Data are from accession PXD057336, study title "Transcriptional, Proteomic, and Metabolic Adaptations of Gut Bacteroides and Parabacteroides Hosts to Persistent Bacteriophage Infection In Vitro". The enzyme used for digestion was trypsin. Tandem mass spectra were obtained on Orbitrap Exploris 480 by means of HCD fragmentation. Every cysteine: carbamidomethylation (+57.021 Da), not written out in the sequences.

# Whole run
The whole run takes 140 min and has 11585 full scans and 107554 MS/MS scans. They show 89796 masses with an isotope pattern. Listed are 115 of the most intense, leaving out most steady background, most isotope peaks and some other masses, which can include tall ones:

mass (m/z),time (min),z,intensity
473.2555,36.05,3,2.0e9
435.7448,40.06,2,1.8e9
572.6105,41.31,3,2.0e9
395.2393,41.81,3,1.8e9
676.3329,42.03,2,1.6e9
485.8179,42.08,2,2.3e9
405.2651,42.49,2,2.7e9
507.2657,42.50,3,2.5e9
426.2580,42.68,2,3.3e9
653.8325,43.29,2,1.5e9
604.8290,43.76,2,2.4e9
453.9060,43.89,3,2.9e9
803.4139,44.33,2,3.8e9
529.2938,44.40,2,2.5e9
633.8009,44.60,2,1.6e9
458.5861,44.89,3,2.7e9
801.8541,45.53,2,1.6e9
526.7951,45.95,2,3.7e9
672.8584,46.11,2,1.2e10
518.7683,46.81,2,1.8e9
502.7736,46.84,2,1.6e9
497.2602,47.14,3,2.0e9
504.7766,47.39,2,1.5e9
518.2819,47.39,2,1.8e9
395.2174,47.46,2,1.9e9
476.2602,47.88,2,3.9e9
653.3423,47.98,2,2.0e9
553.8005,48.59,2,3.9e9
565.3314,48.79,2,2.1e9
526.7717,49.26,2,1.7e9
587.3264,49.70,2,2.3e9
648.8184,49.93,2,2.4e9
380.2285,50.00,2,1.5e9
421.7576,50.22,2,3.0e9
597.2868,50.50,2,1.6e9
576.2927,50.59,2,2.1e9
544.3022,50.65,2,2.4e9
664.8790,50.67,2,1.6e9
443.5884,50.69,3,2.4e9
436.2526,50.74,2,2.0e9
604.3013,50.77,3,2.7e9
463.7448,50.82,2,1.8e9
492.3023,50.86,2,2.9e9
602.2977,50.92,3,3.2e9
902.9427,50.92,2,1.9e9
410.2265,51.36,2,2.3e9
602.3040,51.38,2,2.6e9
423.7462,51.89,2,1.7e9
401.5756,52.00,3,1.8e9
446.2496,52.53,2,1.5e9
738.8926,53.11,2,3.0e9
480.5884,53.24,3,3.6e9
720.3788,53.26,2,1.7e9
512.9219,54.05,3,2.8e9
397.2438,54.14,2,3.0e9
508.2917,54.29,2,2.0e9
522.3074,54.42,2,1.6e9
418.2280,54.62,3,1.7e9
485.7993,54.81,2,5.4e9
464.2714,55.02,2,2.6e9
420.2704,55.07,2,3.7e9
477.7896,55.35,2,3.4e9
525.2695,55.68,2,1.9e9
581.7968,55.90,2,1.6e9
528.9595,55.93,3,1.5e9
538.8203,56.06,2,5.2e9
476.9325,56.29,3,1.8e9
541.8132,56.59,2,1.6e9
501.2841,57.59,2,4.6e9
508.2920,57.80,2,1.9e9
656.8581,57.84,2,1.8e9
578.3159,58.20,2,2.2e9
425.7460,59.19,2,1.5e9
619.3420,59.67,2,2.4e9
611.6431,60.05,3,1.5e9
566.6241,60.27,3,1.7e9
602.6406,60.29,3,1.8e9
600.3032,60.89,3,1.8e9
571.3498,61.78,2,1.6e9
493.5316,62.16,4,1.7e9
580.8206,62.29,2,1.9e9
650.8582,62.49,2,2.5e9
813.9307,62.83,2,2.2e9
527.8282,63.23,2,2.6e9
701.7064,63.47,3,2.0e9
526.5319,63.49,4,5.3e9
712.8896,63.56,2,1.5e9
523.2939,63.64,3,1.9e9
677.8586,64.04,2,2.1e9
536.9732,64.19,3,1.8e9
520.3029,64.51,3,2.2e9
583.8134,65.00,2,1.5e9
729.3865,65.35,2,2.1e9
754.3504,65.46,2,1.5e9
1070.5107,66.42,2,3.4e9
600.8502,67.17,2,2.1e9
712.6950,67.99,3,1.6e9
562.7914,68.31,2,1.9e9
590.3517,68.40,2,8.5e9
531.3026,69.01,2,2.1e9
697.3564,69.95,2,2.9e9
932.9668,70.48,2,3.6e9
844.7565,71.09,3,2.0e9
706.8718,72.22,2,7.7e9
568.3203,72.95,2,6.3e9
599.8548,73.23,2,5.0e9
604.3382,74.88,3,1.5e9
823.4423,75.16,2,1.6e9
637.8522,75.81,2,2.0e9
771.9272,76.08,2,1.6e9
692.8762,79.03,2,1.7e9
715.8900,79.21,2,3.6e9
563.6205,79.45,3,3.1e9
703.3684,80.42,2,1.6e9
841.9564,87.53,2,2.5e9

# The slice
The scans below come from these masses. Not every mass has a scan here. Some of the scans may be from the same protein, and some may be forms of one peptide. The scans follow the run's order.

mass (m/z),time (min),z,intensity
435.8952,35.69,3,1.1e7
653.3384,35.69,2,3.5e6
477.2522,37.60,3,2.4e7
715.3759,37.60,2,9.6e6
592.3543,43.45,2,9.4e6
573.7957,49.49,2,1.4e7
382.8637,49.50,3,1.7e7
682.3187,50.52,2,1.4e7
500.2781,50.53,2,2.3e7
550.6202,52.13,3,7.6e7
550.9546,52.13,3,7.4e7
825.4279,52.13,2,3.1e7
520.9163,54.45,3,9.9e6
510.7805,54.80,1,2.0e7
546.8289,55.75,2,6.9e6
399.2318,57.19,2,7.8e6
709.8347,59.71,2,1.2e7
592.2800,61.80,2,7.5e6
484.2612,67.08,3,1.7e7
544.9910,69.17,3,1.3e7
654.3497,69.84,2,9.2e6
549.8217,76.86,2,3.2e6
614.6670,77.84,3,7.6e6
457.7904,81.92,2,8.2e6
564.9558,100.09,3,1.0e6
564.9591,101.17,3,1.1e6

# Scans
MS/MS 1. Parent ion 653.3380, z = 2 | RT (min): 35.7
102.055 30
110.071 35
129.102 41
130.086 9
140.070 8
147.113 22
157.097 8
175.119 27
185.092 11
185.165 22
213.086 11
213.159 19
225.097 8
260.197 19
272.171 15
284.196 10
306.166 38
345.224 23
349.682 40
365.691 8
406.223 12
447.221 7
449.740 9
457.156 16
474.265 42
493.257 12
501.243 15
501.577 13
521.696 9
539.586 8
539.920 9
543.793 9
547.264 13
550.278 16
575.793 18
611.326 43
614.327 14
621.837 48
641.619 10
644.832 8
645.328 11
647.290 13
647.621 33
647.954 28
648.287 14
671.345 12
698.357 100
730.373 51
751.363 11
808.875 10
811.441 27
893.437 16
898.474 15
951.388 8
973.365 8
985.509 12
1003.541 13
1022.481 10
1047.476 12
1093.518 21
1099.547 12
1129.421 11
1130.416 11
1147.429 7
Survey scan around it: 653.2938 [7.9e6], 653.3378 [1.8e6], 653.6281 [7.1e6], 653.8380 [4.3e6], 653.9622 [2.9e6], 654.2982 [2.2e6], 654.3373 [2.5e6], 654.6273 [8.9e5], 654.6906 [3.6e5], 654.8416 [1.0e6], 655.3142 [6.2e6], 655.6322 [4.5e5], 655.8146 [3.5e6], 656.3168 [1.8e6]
Hits:
- VLAEYPSHHPR (almost certain)
Fragment annotation: 102.055 -> imm E | 110.071 -> imm H | 175.119 -> y1 | 185.165 -> a2 | 213.159 -> b2 | 272.171 -> y2 | 284.196 -> b3 | 365.691 -> y6^2 | 447.221 -> y7^2 | 547.264 -> y9^2 | 730.373 -> y6 | 893.437 -> y7 | 1022.481 -> y8 | 1093.518 -> y9

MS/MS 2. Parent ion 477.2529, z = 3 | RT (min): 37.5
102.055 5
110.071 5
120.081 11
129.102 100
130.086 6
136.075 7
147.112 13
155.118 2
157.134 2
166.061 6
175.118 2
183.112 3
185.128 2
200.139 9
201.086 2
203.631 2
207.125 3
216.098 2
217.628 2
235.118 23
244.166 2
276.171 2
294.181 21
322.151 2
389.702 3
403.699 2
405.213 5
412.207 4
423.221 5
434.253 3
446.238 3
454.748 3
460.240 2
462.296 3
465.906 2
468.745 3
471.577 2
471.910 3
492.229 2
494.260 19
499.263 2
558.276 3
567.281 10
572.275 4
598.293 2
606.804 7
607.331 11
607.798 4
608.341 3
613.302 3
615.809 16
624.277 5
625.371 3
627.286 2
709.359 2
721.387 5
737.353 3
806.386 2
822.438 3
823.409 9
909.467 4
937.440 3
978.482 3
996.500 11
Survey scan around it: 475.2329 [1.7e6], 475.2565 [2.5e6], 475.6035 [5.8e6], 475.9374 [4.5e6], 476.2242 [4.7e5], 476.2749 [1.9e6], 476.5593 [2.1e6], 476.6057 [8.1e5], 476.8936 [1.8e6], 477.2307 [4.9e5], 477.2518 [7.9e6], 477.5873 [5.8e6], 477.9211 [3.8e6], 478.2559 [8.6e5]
Hits:
- AKPHSSTNLAEFK (almost certain)
Fragment annotation: 102.055 -> imm E | 110.071 -> imm H | 120.081 -> imm F | 129.102 -> y1-H2O | 130.086 -> y1-NH3 | 147.112 -> y1 | 157.134 -> int(LA-CO) | 183.112 -> b2-NH3 | 185.128 -> int(LA) | 200.139 -> b2 | 201.086 -> int(AE) | 207.125 -> int(PH-CO) | 216.098 -> int(TN) | 217.628 -> b4^2 | 235.118 -> int(PH) | 276.171 -> y2-H2O | 294.181 -> y2 | 322.151 -> int(PHS) | 405.213 -> y3-H2O | 412.207 -> b8^2 | 423.221 -> y3 | 434.253 -> b4 | 460.240 -> b9-NH3^2 | 468.745 -> b9^2 | 471.577 -> p-NH3^3 | 471.910 -> p-NH3^3 13C | 494.260 -> y4 | 558.276 -> y10-H2O^2 | 567.281 -> y10^2 | 606.804 -> y11-H2O^2 | 615.809 -> y11^2 | 624.277 -> int(PHSSTN) | 709.359 -> b7 | 721.387 -> y6 | 806.386 -> b8-NH3 | 822.438 -> y7 | 823.409 -> b8 | 909.467 -> y8 | 978.482 -> y9-H2O | 996.500 -> y9

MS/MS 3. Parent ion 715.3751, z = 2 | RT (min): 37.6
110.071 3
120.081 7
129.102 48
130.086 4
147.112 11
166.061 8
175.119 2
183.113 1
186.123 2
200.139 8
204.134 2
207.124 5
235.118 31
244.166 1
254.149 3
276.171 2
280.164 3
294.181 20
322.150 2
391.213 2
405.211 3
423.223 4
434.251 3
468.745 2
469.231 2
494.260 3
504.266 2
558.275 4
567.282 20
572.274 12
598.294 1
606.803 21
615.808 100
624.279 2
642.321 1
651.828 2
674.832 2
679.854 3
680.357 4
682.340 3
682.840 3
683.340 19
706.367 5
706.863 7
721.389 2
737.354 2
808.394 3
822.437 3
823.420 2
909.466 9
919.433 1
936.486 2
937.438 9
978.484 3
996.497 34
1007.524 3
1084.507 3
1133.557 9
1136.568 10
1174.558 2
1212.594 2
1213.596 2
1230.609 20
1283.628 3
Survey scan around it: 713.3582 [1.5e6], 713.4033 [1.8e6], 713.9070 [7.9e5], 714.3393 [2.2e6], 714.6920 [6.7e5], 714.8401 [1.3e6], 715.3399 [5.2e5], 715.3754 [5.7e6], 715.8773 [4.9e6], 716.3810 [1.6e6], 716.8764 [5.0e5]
The same neutral mass as scan 2, at another charge and at about the same time. Shared peaks include scan 2's y3, y4, y6, y7, y8, y9, y10^2 and y11^2.
Hits:
- AKPHSSTNLAEFK (almost certain)
Fragment annotation: 110.071 -> imm H | 120.081 -> imm F | 129.102 -> y1-H2O | 130.086 -> y1-NH3 | 147.112 -> y1 | 183.113 -> b2-NH3 | 200.139 -> b2 | 207.124 -> int(PH-CO) | 235.118 -> int(PH) | 276.171 -> y2-H2O | 280.164 -> b3-NH3 | 294.181 -> y2 | 322.150 -> int(PHS) | 405.211 -> y3-H2O | 423.223 -> y3 | 434.251 -> b4 | 468.745 -> b9^2 | 494.260 -> y4 | 504.266 -> b10^2 | 558.275 -> y10-H2O^2 | 567.282 -> y10^2 | 606.803 -> y11-H2O^2 | 615.808 -> y11^2 | 642.321 -> b12^2 | 679.854 -> y12^2 | 680.357 -> y12^2 13C | 706.367 -> p-H2O^2 | 706.863 -> p-NH3^2 | 721.389 -> y6 | 822.437 -> y7 | 909.466 -> y8 | 936.486 -> b9 | 978.484 -> y9-H2O | 996.497 -> y9 | 1007.524 -> b10 | 1133.557 -> y10 | 1136.568 -> b11 | 1212.594 -> y11-H2O | 1213.596 -> y11-H2O 13C | 1230.609 -> y11 | 1283.628 -> b12

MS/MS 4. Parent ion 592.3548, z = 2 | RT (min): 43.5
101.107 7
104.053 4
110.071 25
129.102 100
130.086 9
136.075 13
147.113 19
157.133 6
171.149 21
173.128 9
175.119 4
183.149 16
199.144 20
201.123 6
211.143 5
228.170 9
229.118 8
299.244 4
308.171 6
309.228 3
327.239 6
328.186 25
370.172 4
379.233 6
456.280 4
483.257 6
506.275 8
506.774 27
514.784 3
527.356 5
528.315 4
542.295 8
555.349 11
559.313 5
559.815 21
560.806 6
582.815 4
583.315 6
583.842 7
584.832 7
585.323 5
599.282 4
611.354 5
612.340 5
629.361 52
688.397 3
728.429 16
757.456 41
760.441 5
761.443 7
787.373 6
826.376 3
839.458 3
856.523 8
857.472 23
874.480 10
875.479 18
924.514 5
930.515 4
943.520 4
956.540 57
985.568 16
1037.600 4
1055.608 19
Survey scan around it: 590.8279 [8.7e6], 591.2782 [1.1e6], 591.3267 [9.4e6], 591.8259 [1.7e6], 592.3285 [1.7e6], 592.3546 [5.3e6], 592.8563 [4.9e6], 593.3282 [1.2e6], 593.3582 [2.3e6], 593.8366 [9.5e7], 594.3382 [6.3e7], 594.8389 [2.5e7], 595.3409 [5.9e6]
Hits:
- EVVVKPQKEK (highly likely)
Fragment annotation: 101.107 -> imm K | 129.102 -> y1-H2O | 130.086 -> y1-NH3 | 147.113 -> y1 | 201.123 -> a2 | 229.118 -> b2 | 327.239 -> int(VVK) | 328.186 -> b3 | 379.233 -> y6^2 | 483.257 -> int(PQKE) | 527.356 -> a5 | 555.349 -> b5 | 583.842 -> p-NH3^2 | 611.354 -> y5-H2O | 612.340 -> y5-NH3 | 629.361 -> y5 | 757.456 -> y6 | 856.523 -> y7 | 1037.600 -> b9

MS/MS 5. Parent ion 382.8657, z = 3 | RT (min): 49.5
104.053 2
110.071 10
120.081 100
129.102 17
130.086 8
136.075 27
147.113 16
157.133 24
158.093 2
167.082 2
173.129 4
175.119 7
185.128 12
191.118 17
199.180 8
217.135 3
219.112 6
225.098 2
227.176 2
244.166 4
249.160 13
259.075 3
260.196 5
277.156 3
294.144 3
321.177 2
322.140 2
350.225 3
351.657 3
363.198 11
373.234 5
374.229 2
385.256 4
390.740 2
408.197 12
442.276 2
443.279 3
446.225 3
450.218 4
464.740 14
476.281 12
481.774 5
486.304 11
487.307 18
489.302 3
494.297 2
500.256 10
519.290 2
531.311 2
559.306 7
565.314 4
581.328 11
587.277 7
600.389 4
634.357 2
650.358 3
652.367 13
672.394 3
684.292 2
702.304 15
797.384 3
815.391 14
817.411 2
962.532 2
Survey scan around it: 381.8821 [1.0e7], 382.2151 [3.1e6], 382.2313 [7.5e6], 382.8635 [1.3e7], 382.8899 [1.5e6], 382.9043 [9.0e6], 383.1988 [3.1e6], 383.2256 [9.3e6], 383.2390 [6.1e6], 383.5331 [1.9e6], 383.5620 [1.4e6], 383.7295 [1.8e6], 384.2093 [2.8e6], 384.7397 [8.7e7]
Hits:
- FALLDHESSK (almost certain)
Fragment annotation: 110.071 -> imm H | 120.081 -> imm F | 129.102 -> y1-H2O | 130.086 -> y1-NH3 | 147.113 -> y1 | 157.133 -> int(AL-CO) | 185.128 -> int(AL) | 191.118 -> a2 | 199.180 -> int(LL-CO) | 219.112 -> b2 | 227.176 -> int(LL) | 294.144 -> y5^2 | 321.177 -> y3 | 351.657 -> y6^2 | 408.197 -> y7^2 | 450.218 -> y4 | 464.740 -> y8^2 | 500.256 -> y9^2 | 587.277 -> y5 | 684.292 -> y6-H2O | 702.304 -> y6 | 797.384 -> y7-H2O | 815.391 -> y7
Apparently also in the isolation window: KTTDLLLSTR (3+), giving 175.119 -> y1 | 363.198 -> y3 | 446.225 -> b4 | 476.281 -> y4 | 559.306 -> b5 | 672.394 -> b6

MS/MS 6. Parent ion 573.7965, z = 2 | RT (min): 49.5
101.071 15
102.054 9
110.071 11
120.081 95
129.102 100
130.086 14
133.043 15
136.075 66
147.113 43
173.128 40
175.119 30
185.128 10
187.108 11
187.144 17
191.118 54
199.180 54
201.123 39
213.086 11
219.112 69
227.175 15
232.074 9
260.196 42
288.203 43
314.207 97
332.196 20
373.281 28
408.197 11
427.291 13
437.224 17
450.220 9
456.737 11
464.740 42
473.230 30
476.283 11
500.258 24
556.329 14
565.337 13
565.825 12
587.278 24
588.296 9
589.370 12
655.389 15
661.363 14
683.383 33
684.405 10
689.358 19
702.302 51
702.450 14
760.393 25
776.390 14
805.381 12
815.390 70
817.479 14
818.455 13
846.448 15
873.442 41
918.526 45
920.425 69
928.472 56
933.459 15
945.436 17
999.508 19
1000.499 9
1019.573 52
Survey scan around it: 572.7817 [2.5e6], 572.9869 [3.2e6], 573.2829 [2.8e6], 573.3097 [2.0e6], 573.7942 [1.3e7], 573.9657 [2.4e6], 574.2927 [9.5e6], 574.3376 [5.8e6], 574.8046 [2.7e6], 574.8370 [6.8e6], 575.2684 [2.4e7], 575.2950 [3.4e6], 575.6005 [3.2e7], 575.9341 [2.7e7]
The same neutral mass as scan 5, at another charge and at about the same time. The peaks in common include that scan's y1, y4, y5, y6, y7, y7^2, y8^2 and y9^2.
Hits:
- FALLDHESSK (highly likely)
Fragment annotation: 102.054 -> imm E | 110.071 -> imm H | 120.081 -> imm F | 129.102 -> y1-H2O | 130.086 -> y1-NH3 | 147.113 -> y1 | 191.118 -> a2 | 219.112 -> b2 | 332.196 -> b3 | 408.197 -> y7^2 | 450.220 -> y4 | 464.740 -> y8^2 | 500.258 -> y9^2 | 587.278 -> y5 | 702.302 -> y6 | 815.390 -> y7 | 928.472 -> y8 | 999.508 -> y9
Apparently also in the isolation window: RSAGTPIYPDANSTLR (3+), giving 175.119 -> y1 | 288.203 -> y2 | 476.283 -> y4 | 661.363 -> y6 | 683.383 -> b7 | 776.390 -> y7 | 846.448 -> b8 | 873.442 -> y8

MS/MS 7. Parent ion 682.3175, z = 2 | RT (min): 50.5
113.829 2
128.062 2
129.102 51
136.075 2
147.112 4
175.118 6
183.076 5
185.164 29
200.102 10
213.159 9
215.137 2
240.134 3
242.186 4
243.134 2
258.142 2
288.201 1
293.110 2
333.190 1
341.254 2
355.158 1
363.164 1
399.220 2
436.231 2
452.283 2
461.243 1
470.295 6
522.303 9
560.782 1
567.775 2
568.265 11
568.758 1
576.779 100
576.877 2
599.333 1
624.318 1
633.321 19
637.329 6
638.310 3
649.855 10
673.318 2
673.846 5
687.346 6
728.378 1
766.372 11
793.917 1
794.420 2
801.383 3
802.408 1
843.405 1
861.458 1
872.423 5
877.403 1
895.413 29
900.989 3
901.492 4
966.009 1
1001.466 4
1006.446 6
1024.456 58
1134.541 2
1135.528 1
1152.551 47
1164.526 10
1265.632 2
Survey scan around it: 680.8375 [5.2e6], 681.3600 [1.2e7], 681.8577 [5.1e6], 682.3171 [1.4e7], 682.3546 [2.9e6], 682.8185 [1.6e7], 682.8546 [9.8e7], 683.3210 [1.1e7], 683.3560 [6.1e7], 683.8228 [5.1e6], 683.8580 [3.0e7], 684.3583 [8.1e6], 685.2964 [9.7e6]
Hits:
- AQYEANPEQWK (highly likely)
Fragment annotation: 129.102 -> y1-H2O | 136.075 -> imm Y | 147.112 -> y1 | 183.076 -> b2-NH3 | 200.102 -> b2 | 333.190 -> y2 | 363.164 -> b3 | 461.243 -> y3 | 673.318 -> p-H2O^2 | 687.346 -> y5 | 801.383 -> y6 | 872.423 -> y7 | 1001.466 -> y8 | 1164.526 -> y9
Apparently also in the isolation window: VIKEEEDSFLR (2+), giving 175.118 -> y1 | 213.159 -> b2 | 288.201 -> y2 | 341.254 -> b3 | 470.295 -> b4 | 522.303 -> y4 | 637.329 -> y5 | 728.378 -> b6 | 766.372 -> y6 | 843.405 -> b7 | 895.413 -> y7 | 1024.456 -> y8 | 1152.551 -> y9 | 1265.632 -> y10

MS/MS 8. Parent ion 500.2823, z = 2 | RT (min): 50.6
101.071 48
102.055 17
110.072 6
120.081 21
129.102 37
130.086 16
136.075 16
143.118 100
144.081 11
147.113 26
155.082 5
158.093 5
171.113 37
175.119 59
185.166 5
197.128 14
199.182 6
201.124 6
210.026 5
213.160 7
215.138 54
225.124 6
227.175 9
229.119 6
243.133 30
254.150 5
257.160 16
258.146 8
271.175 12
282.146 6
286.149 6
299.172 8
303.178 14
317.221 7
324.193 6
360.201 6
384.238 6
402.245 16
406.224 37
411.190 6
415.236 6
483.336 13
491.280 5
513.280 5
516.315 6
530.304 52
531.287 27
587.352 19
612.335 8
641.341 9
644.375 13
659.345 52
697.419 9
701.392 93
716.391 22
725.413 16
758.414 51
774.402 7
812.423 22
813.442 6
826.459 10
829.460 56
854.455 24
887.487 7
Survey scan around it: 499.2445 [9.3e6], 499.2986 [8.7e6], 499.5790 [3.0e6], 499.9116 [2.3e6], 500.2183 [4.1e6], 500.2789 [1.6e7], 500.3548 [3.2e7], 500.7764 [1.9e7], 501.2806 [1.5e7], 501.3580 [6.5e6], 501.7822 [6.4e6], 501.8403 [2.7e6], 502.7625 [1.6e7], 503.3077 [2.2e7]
Hits:
- GLQGIEVQR (about even)
- GLQGLEVQR (about even)
- GIQGLEVQR (less likely)
Leucine and isoleucine cannot be told apart here.
Fragment annotation under the best match: 101.071 -> imm Q | 102.055 -> imm E | 143.118 -> a2 | 158.093 -> y1-NH3 | 171.113 -> b2 | 175.119 -> y1 | 201.124 -> int(EV-CO) | 229.119 -> int(EV) | 271.175 -> a3 | 282.146 -> b3-NH3 | 286.149 -> y2-NH3 | 299.172 -> b3 | 303.178 -> y2 | 384.238 -> y3-H2O | 402.245 -> y3 | 406.224 -> y7-H2O^2 | 415.236 -> y7^2 | 491.280 -> p-H2O^2 | 513.280 -> y4-H2O | 531.287 -> y4 | 644.375 -> y5 | 701.392 -> y6 | 812.423 -> y7-NH3 | 829.460 -> y7
Apparently also in the isolation window: EIVEGLNAR (2+), giving 243.133 -> b2 | 360.201 -> y3 | 530.304 -> y5 | 659.345 -> y6 | 758.414 -> y7

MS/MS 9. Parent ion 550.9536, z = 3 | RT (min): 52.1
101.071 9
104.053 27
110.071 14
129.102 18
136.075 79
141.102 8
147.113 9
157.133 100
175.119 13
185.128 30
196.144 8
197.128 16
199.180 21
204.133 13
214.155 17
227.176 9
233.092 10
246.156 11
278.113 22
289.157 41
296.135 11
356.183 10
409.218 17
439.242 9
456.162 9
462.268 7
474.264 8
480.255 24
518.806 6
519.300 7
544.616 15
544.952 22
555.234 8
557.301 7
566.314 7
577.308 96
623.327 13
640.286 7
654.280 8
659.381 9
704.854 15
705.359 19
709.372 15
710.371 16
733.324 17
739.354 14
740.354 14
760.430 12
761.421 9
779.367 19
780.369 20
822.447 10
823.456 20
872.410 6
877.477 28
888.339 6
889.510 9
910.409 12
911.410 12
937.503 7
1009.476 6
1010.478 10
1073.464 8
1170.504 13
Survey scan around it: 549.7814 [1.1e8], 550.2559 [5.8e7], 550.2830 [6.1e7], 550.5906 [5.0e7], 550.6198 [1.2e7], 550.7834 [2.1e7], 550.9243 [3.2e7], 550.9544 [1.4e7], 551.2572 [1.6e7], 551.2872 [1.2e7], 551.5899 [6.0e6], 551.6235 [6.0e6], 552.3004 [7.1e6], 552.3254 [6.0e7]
Hits:
- QIYDQLETGKVEAR at M+1 (highly likely)
Fragment annotation: 101.071 -> a1 | 136.075 -> imm Y | 175.119 -> y1 | 214.155 -> a2 | 246.156 -> y2 | 474.264 -> y4 | 544.616 -> p-H2O^3 | 544.952 -> p-NH3^3 | 557.301 -> y10-NH3^2 | 623.327 -> y11^2 | 659.381 -> y6 | 704.854 -> y12^2 | 705.359 -> y12^2 13C | 760.430 -> y7 | 872.410 -> b7-H2O

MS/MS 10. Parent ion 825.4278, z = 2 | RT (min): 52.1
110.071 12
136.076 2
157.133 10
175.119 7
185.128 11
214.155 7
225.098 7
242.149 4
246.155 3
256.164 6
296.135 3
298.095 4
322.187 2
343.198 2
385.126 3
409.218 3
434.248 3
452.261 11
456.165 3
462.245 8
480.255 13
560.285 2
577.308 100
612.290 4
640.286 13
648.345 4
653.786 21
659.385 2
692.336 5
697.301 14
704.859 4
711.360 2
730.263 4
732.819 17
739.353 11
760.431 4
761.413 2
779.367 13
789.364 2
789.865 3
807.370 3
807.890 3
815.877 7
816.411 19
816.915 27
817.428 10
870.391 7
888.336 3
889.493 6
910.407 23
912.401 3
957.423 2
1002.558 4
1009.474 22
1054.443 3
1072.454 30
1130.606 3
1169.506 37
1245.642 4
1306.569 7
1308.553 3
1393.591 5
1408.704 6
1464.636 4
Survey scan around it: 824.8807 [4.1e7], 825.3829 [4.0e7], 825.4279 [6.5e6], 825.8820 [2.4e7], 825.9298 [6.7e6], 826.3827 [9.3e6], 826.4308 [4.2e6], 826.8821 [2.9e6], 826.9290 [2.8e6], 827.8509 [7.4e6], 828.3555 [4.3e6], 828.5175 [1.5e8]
Hits:
- QIYDQLETGKVEAR (almost certain)
Fragment annotation: 136.076 -> imm Y | 175.119 -> y1 | 214.155 -> a2 | 242.149 -> b2 | 246.155 -> y2 | 659.385 -> y6 | 704.859 -> y12^2 | 760.431 -> y7 | 816.915 -> p-NH3^2 | 1002.558 -> y9 | 1130.606 -> y10 | 1245.642 -> y11 | 1408.704 -> y12
Apparently also in the isolation window: AIASHCVMSDPASFR (2+), giving 185.128 -> b2 | 256.164 -> b3 | 322.187 -> y2 | 343.198 -> b4 | 409.218 -> y3 | 480.255 -> b5 | 577.308 -> y5 | 640.286 -> b6 | 692.336 -> y6 | 739.353 -> b7 | 779.367 -> y7 | 870.391 -> b8 | 910.407 -> y8 | 957.423 -> b9 | 1009.474 -> y9 | 1072.454 -> b10 | 1169.506 -> b11 | 1306.569 -> y11 | 1393.591 -> y12 | 1464.636 -> y13

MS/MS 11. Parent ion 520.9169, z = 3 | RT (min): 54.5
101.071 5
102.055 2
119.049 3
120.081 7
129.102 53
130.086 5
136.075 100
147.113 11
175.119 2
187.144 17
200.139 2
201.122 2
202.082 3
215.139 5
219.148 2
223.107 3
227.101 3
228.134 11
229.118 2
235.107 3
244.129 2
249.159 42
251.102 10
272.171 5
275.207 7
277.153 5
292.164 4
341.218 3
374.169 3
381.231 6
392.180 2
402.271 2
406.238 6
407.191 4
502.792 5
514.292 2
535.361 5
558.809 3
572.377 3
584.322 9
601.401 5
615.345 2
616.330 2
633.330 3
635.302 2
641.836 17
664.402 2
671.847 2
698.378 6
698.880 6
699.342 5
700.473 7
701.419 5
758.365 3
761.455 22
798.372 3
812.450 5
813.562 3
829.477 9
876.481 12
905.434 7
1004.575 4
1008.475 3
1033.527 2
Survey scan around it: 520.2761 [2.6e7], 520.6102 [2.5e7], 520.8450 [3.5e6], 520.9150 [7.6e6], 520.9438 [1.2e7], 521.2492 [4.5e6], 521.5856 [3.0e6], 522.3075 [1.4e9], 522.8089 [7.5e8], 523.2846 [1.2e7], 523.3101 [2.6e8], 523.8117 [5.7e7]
Hits:
- YSNYKFEDIEPR (almost certain)
Fragment annotation: 102.055 -> imm E | 120.081 -> imm F | 136.075 -> imm Y | 175.119 -> y1 | 223.107 -> a2 | 251.102 -> b2 | 272.171 -> y2 | 514.292 -> y4 | 699.342 -> y11^2 | 758.365 -> y6 | 905.434 -> y7 | 1033.527 -> y8
Apparently also in the isolation window: YIDYKDPEFLKK (3+), giving 147.113 -> y1 | 275.207 -> y2 | 277.153 -> b2 | 392.180 -> b3 | 535.361 -> y4 | 664.402 -> y5 | 761.455 -> y6 | 876.481 -> y7 | 1004.575 -> y8

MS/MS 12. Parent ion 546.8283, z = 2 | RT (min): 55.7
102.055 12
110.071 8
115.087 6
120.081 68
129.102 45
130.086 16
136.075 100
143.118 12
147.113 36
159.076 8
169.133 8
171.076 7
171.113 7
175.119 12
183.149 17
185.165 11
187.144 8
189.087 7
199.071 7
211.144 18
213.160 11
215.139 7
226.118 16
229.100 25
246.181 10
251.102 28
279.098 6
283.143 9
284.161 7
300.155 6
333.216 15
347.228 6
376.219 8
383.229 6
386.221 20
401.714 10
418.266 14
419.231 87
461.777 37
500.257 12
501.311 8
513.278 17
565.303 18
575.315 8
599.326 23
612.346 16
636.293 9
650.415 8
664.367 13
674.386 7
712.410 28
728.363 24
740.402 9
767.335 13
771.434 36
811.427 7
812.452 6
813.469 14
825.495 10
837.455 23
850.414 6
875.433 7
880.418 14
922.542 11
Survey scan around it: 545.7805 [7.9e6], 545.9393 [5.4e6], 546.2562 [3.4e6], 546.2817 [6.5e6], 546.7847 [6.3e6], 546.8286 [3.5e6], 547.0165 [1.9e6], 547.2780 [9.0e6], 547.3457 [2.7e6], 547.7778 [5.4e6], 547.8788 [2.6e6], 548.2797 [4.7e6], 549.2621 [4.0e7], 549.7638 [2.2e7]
Hits:
- GLPLIVTSHR (about even)
- GLPIIVTSHR (about even)
Leucine and isoleucine cannot be told apart here.
Fragment annotation under the best match: 110.071 -> imm H | 143.118 -> a2 | 171.113 -> b2 | 175.119 -> y1 | 461.777 -> y8^2 | 500.257 -> y4 | 599.326 -> y5 | 712.410 -> y6 | 825.495 -> y7 | 922.542 -> y8
Apparently also in the isolation window: ESFYM[Oxidation]ASLK (2+), giving 147.113 -> y1 | 347.228 -> y3 | 418.266 -> y4 | 565.303 -> y5 | 728.363 -> y6 | 875.433 -> y7

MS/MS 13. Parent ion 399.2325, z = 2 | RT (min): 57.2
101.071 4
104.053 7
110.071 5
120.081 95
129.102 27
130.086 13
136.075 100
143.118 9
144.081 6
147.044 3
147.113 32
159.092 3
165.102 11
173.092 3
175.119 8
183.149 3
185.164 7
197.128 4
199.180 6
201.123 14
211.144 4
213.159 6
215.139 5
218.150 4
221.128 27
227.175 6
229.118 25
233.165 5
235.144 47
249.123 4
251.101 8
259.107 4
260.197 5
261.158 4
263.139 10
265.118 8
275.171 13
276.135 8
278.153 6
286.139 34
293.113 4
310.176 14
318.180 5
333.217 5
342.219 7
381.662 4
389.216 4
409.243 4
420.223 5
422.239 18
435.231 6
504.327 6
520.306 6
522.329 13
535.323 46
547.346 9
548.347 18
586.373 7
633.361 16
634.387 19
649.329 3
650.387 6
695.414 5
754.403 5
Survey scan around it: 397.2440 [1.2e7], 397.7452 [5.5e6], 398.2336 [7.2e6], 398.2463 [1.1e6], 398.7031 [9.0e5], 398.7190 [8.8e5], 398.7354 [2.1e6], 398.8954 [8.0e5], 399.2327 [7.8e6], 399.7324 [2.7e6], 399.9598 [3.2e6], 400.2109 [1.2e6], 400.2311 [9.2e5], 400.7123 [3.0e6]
Hits:
- YVIFGAK (almost certain)
Fragment annotation: 120.081 -> imm F | 129.102 -> y1-H2O | 130.086 -> y1-NH3 | 136.075 -> imm Y | 147.113 -> y1 | 185.164 -> int(VI-CO) | 201.123 -> y2-NH3 | 213.159 -> int(VI) | 218.150 -> y2 | 233.165 -> int(IF-CO) | 235.144 -> a2 | 261.158 -> int(IF) | 263.139 -> b2 | 275.171 -> y3 | 276.135 -> int(FGA) | 318.180 -> int(IFG) | 389.216 -> int(IFGA) | 422.239 -> y4 | 535.323 -> y5 | 634.387 -> y6

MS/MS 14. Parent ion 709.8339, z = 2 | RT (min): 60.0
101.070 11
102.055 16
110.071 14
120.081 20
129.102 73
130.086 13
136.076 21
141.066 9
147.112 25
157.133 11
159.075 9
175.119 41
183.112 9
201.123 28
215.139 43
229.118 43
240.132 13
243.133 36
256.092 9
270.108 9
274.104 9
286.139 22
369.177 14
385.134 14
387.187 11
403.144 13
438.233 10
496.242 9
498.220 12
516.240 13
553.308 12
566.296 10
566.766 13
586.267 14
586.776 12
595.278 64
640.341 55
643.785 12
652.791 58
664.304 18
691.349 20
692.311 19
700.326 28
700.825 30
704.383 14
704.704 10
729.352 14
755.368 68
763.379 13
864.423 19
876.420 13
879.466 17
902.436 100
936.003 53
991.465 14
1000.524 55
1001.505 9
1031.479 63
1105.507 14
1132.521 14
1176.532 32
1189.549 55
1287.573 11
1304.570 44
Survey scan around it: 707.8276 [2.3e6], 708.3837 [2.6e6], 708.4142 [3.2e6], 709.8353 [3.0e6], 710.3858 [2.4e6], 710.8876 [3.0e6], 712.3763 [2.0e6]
Hits:
- LEANDFYQYQK (almost certain)
Fragment annotation: 101.070 -> imm Q | 102.055 -> imm E | 120.081 -> imm F | 129.102 -> y1-H2O | 130.086 -> y1-NH3 | 136.076 -> imm Y | 147.112 -> y1 | 215.139 -> a2 | 243.133 -> b2 | 438.233 -> y3 | 566.296 -> y4 | 700.825 -> p-H2O^2 | 729.352 -> y5 | 876.420 -> y6 | 991.465 -> y7 | 1105.507 -> y8 | 1176.532 -> y9 | 1287.573 -> y10-H2O

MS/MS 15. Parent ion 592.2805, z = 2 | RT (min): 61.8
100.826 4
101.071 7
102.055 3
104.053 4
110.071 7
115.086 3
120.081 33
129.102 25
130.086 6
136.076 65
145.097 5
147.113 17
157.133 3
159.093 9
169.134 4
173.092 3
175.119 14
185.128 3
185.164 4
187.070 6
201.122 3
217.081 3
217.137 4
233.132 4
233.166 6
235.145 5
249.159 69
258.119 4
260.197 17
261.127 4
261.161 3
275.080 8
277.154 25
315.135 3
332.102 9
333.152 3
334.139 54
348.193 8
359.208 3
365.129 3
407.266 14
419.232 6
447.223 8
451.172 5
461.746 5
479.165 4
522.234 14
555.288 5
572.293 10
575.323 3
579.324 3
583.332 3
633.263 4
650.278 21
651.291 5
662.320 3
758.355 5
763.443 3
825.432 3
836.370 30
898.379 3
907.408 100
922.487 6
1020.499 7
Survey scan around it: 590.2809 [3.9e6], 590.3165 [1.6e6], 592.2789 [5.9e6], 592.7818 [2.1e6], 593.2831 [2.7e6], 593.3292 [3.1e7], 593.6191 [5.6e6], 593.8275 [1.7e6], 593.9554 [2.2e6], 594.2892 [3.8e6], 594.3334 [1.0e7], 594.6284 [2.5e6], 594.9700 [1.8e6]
Hits:
- YIAWQSMER (almost certain)
Fragment annotation: 101.071 -> imm Q | 102.055 -> imm E | 104.053 -> imm M | 136.076 -> imm Y | 157.133 -> int(IA-CO) | 159.093 -> imm W | 175.119 -> y1 | 185.128 -> int(IA) | 249.159 -> a2 | 277.154 -> b2 | 348.193 -> b3 | 522.234 -> y4 | 633.263 -> y5-NH3 | 836.370 -> y6 | 907.408 -> y7 | 1020.499 -> y8

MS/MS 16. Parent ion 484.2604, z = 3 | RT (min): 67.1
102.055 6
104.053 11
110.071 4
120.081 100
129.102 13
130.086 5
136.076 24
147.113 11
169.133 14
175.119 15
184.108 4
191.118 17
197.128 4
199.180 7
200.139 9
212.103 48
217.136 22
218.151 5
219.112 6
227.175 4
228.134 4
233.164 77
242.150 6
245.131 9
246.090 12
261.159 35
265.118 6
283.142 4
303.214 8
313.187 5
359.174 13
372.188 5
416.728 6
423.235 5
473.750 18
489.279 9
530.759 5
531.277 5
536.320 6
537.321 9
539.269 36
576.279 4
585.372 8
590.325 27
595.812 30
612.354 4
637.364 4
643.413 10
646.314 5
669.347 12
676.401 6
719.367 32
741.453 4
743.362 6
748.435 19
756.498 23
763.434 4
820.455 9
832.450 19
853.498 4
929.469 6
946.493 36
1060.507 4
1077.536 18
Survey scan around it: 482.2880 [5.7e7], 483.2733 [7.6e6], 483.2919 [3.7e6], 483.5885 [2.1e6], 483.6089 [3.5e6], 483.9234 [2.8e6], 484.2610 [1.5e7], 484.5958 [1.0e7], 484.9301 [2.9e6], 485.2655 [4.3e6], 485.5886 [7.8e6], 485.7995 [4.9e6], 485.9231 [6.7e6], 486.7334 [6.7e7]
Hits:
- LFIMNLETGEKR (almost certain)
Fragment annotation: 102.055 -> imm E | 104.053 -> imm M | 120.081 -> imm F | 175.119 -> y1 | 200.139 -> int(NL-CO) | 217.136 -> int(IM-CO) | 228.134 -> int(NL) | 233.164 -> a2 | 245.131 -> int(IM) | 246.090 -> int(MN) | 261.159 -> b2 | 303.214 -> y2 | 359.174 -> int(IMN) | 416.728 -> y7^2 | 473.750 -> y8^2 | 489.279 -> y4 | 530.759 -> y9-NH3^2 | 539.269 -> y9^2 | 590.325 -> y5 | 595.812 -> y10^2 | 669.347 -> y11^2 | 719.367 -> y6 | 832.450 -> y7 | 929.469 -> y8-NH3 | 946.493 -> y8 | 1060.507 -> y9-NH3 | 1077.536 -> y9

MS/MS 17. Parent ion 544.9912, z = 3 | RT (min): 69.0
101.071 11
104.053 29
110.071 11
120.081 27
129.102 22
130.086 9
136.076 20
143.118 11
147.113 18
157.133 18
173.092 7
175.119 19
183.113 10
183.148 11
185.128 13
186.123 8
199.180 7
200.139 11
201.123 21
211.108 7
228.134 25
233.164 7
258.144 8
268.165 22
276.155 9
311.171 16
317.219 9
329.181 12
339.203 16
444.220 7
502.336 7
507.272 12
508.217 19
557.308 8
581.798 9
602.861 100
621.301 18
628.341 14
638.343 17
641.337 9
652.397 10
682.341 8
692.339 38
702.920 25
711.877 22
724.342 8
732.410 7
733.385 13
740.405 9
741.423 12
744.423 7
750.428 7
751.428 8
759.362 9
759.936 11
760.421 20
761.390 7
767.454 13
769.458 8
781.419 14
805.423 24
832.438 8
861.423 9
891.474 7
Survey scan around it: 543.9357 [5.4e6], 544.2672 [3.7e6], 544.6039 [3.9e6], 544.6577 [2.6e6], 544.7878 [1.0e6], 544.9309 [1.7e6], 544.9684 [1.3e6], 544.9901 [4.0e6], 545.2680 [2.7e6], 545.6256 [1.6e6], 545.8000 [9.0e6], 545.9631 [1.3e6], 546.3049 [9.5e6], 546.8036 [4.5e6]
Hits: no reliable match

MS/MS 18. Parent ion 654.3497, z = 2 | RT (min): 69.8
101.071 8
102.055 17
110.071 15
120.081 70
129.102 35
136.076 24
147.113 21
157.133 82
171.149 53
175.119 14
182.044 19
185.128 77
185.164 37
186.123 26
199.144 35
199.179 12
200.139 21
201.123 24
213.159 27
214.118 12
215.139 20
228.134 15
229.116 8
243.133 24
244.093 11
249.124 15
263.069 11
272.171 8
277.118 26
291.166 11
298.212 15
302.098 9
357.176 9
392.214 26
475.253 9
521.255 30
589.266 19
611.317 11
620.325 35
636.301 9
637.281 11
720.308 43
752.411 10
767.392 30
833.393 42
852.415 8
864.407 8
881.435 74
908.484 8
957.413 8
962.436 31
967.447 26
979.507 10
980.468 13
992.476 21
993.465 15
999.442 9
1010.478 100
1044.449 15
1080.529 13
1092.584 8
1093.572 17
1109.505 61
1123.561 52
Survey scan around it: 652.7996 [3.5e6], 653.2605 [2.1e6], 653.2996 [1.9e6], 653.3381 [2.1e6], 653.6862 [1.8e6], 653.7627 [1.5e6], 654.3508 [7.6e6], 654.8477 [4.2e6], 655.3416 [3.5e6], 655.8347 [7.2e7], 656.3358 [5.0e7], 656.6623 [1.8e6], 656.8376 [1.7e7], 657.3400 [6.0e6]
Hits:
- ALIENFVETGSK (highly likely)
Fragment annotation: 102.055 -> imm E | 120.081 -> imm F | 129.102 -> y1-H2O | 147.113 -> y1 | 157.133 -> a2 | 185.128 -> b2 | 201.123 -> int(VE-CO) | 215.139 -> int(IE-CO) | 229.116 -> int(VE) | 243.133 -> int(IE) | 244.093 -> int(EN) | 291.166 -> y3 | 298.212 -> b3 | 357.176 -> int(IEN) | 392.214 -> y4 | 521.255 -> y5 | 620.325 -> y6 | 767.392 -> y7 | 864.407 -> y8-NH3 | 881.435 -> y8 | 992.476 -> y9-H2O | 1010.478 -> y9 | 1123.561 -> y10
Apparently also in the isolation window: VVFEIMNEGNR (2+), giving 175.119 -> y1 | 199.144 -> b2 | 475.253 -> b4 | 589.266 -> y5 | 720.308 -> y6 | 833.393 -> y7 | 962.436 -> y8 | 1109.505 -> y9

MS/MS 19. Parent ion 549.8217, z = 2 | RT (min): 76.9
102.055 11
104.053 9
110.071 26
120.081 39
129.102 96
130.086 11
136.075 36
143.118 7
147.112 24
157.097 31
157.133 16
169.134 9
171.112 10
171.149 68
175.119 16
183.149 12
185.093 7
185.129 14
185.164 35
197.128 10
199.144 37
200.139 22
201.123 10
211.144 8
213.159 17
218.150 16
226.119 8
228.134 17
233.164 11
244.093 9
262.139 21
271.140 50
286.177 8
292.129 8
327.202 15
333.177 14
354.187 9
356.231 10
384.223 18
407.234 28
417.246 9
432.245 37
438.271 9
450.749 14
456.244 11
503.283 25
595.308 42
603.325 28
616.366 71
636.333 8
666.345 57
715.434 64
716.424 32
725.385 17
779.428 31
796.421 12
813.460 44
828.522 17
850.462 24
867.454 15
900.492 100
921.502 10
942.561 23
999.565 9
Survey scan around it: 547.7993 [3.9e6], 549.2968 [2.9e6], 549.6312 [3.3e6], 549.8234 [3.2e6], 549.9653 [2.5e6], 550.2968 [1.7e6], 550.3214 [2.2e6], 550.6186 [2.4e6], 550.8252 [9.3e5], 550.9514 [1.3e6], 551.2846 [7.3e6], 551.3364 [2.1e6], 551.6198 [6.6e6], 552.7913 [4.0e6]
Hits:
- VVSPLWLER (highly likely)
Fragment annotation: 102.055 -> imm E | 171.149 -> a2 | 175.119 -> y1 | 199.144 -> b2 | 286.177 -> b3 | 407.234 -> y6^2 | 417.246 -> y3 | 450.749 -> y7^2 | 603.325 -> y4 | 813.460 -> y6 | 900.492 -> y7 | 999.565 -> y8
Apparently also in the isolation window: IVNEPTAAALAYGLDK (3+), giving 147.112 -> y1 | 213.159 -> b2 | 262.139 -> y2 | 327.202 -> b3 | 432.245 -> y4 | 456.244 -> b4 | 595.308 -> y5 | 666.345 -> y6 | 725.385 -> b7 | 779.428 -> y7 | 796.421 -> b8 | 850.462 -> y8 | 867.454 -> b9 | 921.502 -> y9

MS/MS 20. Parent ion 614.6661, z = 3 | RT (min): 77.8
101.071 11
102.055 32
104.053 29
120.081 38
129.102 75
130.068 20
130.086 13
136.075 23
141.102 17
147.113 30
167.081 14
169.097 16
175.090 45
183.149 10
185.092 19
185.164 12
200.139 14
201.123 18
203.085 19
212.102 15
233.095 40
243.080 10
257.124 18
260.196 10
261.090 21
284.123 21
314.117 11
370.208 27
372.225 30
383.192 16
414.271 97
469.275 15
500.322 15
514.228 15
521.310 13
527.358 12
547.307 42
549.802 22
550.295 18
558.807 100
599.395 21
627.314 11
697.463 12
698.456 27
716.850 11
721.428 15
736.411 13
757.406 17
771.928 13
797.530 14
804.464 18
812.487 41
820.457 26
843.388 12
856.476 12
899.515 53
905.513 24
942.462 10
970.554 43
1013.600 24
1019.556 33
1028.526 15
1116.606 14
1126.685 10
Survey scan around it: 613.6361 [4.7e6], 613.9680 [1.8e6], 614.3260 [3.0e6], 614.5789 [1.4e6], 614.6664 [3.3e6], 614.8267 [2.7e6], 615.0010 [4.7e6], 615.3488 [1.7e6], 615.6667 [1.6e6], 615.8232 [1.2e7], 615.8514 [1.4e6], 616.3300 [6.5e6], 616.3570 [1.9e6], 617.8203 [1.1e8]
Hits:
- MAPADVMLSEVVVKPQK (almost certain)
Fragment annotation: 101.071 -> imm Q | 102.055 -> imm E | 104.053 -> imm M | 129.102 -> y1-H2O | 130.086 -> y1-NH3 | 147.113 -> y1 | 175.090 -> a2 | 203.085 -> b2 | 284.123 -> int(PAD) | 372.225 -> y3 | 383.192 -> int(PADV) | 500.322 -> y4 | 547.307 -> y15^3 | 599.395 -> y5 | 627.314 -> int(PADVML) | 698.456 -> y6 | 736.411 -> y13^2 | 771.928 -> y14^2 | 797.530 -> y7 | 820.457 -> y15^2 | 1013.600 -> y9 | 1126.685 -> y10
Apparently also in the isolation window: IPNTSAMLAALK (2+), giving 260.196 -> y2 | 804.464 -> y8 | 905.513 -> y9 | 1019.556 -> y10 | 1116.606 -> y11

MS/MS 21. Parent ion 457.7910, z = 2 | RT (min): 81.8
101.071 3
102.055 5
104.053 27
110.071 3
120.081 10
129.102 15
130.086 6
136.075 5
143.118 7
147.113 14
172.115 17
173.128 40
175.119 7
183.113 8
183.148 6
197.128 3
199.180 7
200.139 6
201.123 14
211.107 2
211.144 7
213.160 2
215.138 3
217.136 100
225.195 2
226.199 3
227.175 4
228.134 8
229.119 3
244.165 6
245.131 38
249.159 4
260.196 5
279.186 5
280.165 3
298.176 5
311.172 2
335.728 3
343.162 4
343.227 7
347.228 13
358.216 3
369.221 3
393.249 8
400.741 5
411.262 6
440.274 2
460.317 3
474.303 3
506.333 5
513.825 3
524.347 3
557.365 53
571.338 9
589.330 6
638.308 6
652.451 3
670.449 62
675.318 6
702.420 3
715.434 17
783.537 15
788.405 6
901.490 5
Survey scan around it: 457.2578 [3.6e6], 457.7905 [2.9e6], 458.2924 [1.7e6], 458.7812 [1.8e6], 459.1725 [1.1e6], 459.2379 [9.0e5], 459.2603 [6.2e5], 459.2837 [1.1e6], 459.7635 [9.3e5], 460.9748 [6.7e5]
Hits:
- MILPISIK (almost certain)
Fragment annotation: 104.053 -> imm M | 129.102 -> y1-H2O | 130.086 -> y1-NH3 | 147.113 -> y1 | 173.128 -> int(IS-CO) | 183.113 -> int(IS-H2O) | 183.148 -> int(LP-CO) | 199.180 -> int(IL-CO) | 201.123 -> int(IS) | 211.144 -> int(LP) | 217.136 -> a2 | 227.175 -> int(IL) | 245.131 -> b2 | 260.196 -> y2 | 279.186 -> y5^2 | 280.165 -> int(PIS-H2O) | 298.176 -> int(PIS) | 335.728 -> y6^2 | 347.228 -> y3 | 358.216 -> b3 | 411.262 -> int(LPIS) | 460.317 -> y4 | 557.365 -> y5 | 670.449 -> y6 | 783.537 -> y7

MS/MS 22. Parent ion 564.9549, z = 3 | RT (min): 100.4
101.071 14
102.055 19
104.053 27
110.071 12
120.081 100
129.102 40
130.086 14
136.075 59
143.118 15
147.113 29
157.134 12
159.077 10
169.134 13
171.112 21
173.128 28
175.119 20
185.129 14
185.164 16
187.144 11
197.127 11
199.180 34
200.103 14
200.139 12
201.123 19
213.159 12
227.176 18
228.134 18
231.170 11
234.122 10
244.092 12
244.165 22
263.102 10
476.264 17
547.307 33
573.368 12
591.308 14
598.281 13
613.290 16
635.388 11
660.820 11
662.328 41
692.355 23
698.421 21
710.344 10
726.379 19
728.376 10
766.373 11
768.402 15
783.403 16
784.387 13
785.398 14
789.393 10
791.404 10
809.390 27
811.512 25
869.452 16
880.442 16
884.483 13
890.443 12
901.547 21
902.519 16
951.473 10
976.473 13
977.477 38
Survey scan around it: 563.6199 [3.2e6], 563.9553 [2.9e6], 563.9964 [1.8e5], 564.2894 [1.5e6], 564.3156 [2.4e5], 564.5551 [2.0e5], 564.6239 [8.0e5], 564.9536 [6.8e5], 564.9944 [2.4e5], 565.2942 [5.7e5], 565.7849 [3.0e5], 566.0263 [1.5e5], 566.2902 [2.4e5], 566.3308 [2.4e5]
Hits:
- ILANQAMAAFDAAVMR (almost certain)
Fragment annotation: 101.071 -> imm Q | 104.053 -> imm M | 120.081 -> imm F | 175.119 -> y1 | 199.180 -> a2 | 227.176 -> b2 | 476.264 -> y4 | 547.307 -> y5 | 662.328 -> y6 | 809.390 -> y7 | 880.442 -> y8 | 884.483 -> b9 | 951.473 -> y9

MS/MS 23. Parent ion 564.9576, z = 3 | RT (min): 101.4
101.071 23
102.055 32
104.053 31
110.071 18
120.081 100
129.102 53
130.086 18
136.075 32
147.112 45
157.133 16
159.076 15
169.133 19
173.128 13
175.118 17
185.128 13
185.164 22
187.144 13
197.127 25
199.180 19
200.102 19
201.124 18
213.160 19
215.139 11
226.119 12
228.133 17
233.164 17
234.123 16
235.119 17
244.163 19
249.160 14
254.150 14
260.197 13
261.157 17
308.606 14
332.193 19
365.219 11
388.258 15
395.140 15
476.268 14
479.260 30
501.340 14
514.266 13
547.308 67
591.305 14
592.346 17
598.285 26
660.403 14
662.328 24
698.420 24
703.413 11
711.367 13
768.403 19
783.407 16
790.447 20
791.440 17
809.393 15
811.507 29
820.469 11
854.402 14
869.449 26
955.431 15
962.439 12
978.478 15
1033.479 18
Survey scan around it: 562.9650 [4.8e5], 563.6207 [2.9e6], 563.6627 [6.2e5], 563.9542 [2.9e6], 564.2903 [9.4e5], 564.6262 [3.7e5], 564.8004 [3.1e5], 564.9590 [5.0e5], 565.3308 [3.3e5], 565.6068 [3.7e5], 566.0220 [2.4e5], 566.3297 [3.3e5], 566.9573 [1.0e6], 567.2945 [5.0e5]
The same precursor as scan 22. Shared peaks include scan 22's y1, y4, y5, y6 and y7.
Hits:
- ILANQAMAAFDAAVMR (highly likely)
Fragment annotation: 101.071 -> imm Q | 104.053 -> imm M | 120.081 -> imm F | 175.118 -> y1 | 199.180 -> a2 | 476.268 -> y4 | 547.308 -> y5 | 662.328 -> y6 | 809.393 -> y7
Apparently also in the isolation window: APTAQEIEDM[Oxidation]LFANK (3+), giving 147.112 -> y1 | 261.157 -> y2 | 332.193 -> y3 | 479.260 -> y4 | 592.346 -> y5 | 598.285 -> b6 | 711.367 -> b7 | 854.402 -> y7 | 955.431 -> b9

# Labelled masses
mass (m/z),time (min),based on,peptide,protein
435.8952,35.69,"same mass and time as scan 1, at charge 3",VLAEYPSHHPR,DUF4962 domain-containing protein (A0AAQ0RR16)
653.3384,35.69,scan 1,VLAEYPSHHPR,DUF4962 domain-containing protein (A0AAQ0RR16)
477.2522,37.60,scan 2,AKPHSSTNLAEFK,DUF386 domain-containing protein (A0A3E4KYQ2)
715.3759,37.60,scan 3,AKPHSSTNLAEFK,DUF386 domain-containing protein (A0A3E4KYQ2)
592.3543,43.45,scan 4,EVVVKPQKEK,Carboxypeptidase-like regulatory domain-containing protein (A0A6N2SLL9)
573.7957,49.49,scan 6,FALLDHESSK,DUF386 domain-containing protein (A0A3E4KYQ2)
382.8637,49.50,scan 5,FALLDHESSK,DUF386 domain-containing protein (A0A3E4KYQ2)
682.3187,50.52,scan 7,AQYEANPEQWK,DUF386 domain-containing protein (A0A3E4KYQ2)
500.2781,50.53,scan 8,GLQGIEVQR (I or L uncertain),Carboxypeptidase-like regulatory domain-containing protein (A0A6N2SLL9)
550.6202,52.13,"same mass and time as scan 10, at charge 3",QIYDQLETGKVEAR,Dipeptidyl-peptidase 5 (A0A3E4KRT0)
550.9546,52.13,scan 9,QIYDQLETGKVEAR at M+1,Dipeptidyl-peptidase 5 (A0A3E4KRT0)
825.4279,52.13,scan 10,QIYDQLETGKVEAR,Dipeptidyl-peptidase 5 (A0A3E4KRT0)
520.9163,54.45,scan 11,YSNYKFEDIEPR,Carboxypeptidase-like regulatory domain-containing protein (A0A6N2SLL9)
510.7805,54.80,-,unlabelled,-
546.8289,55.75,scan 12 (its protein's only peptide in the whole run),GLPLIVTSHR (I or L uncertain),Glycoside hydrolase family 92 protein (A0A414L979) (rests on one peptide)
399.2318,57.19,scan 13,YVIFGAK,Carboxypeptidase-like regulatory domain-containing protein (A0A6N2SLL9)
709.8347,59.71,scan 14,LEANDFYQYQK,Carboxypeptidase-like regulatory domain-containing protein (A0A6N2SLL9)
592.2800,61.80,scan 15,YIAWQSMER,Dipeptidyl-peptidase 5 (A0A3E4KRT0)
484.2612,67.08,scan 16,LFIMNLETGEKR,Dipeptidyl-peptidase 5 (A0A3E4KRT0)
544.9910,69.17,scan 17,unlabelled,-
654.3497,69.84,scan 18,ALIENFVETGSK,Carboxypeptidase-like regulatory domain-containing protein (A0A6N2SLL9)
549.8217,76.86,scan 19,VVSPLWLER,DUF4962 domain-containing protein (A0AAQ0RR16)
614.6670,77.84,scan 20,MAPADVMLSEVVVKPQK,Carboxypeptidase-like regulatory domain-containing protein (A0A6N2SLL9)
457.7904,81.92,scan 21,MILPISIK,Carboxypeptidase-like regulatory domain-containing protein (A0A6N2SLL9)
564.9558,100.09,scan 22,ILANQAMAAFDAAVMR,Dipeptidyl-peptidase 5 (A0A3E4KRT0)
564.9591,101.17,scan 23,ILANQAMAAFDAAVMR,Dipeptidyl-peptidase 5 (A0A3E4KRT0)

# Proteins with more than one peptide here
- Scans 1 and 19: 2 peptides of DUF4962 domain-containing protein (DWX27_15480, A0AAQ0RR16, Bacteroides intestinalis). These scans cover residues 157-167 and 640-648 of its 868 residues.
- Scans 2, 3, 5, 6 and 7: 3 peptides of DUF386 domain-containing protein (DWX27_15800, A0A3E4KYQ2, Bacteroides intestinalis). These scans cover residues 48-71 and 133-142 of its 205 residues.
- Scans 4, 8, 11, 13, 14, 18, 20 and 21: 8 peptides of Carboxypeptidase-like regulatory domain-containing protein (BILFYP9_01166, A0A6N2SLL9, Bacteroides intestinalis). These scans cover residues 107-125, 149-159, 199-206, 373-381, 385-396 and 448-466 of its 873 residues.
- Scans 9, 10, 15, 16, 22 and 23: 4 peptides of Dipeptidyl-peptidase 5 (DWX27_00875, A0A3E4KRT0, Bacteroides intestinalis). These scans cover residues 302-310, 320-331, 433-446 and 649-664 of its 702 residues.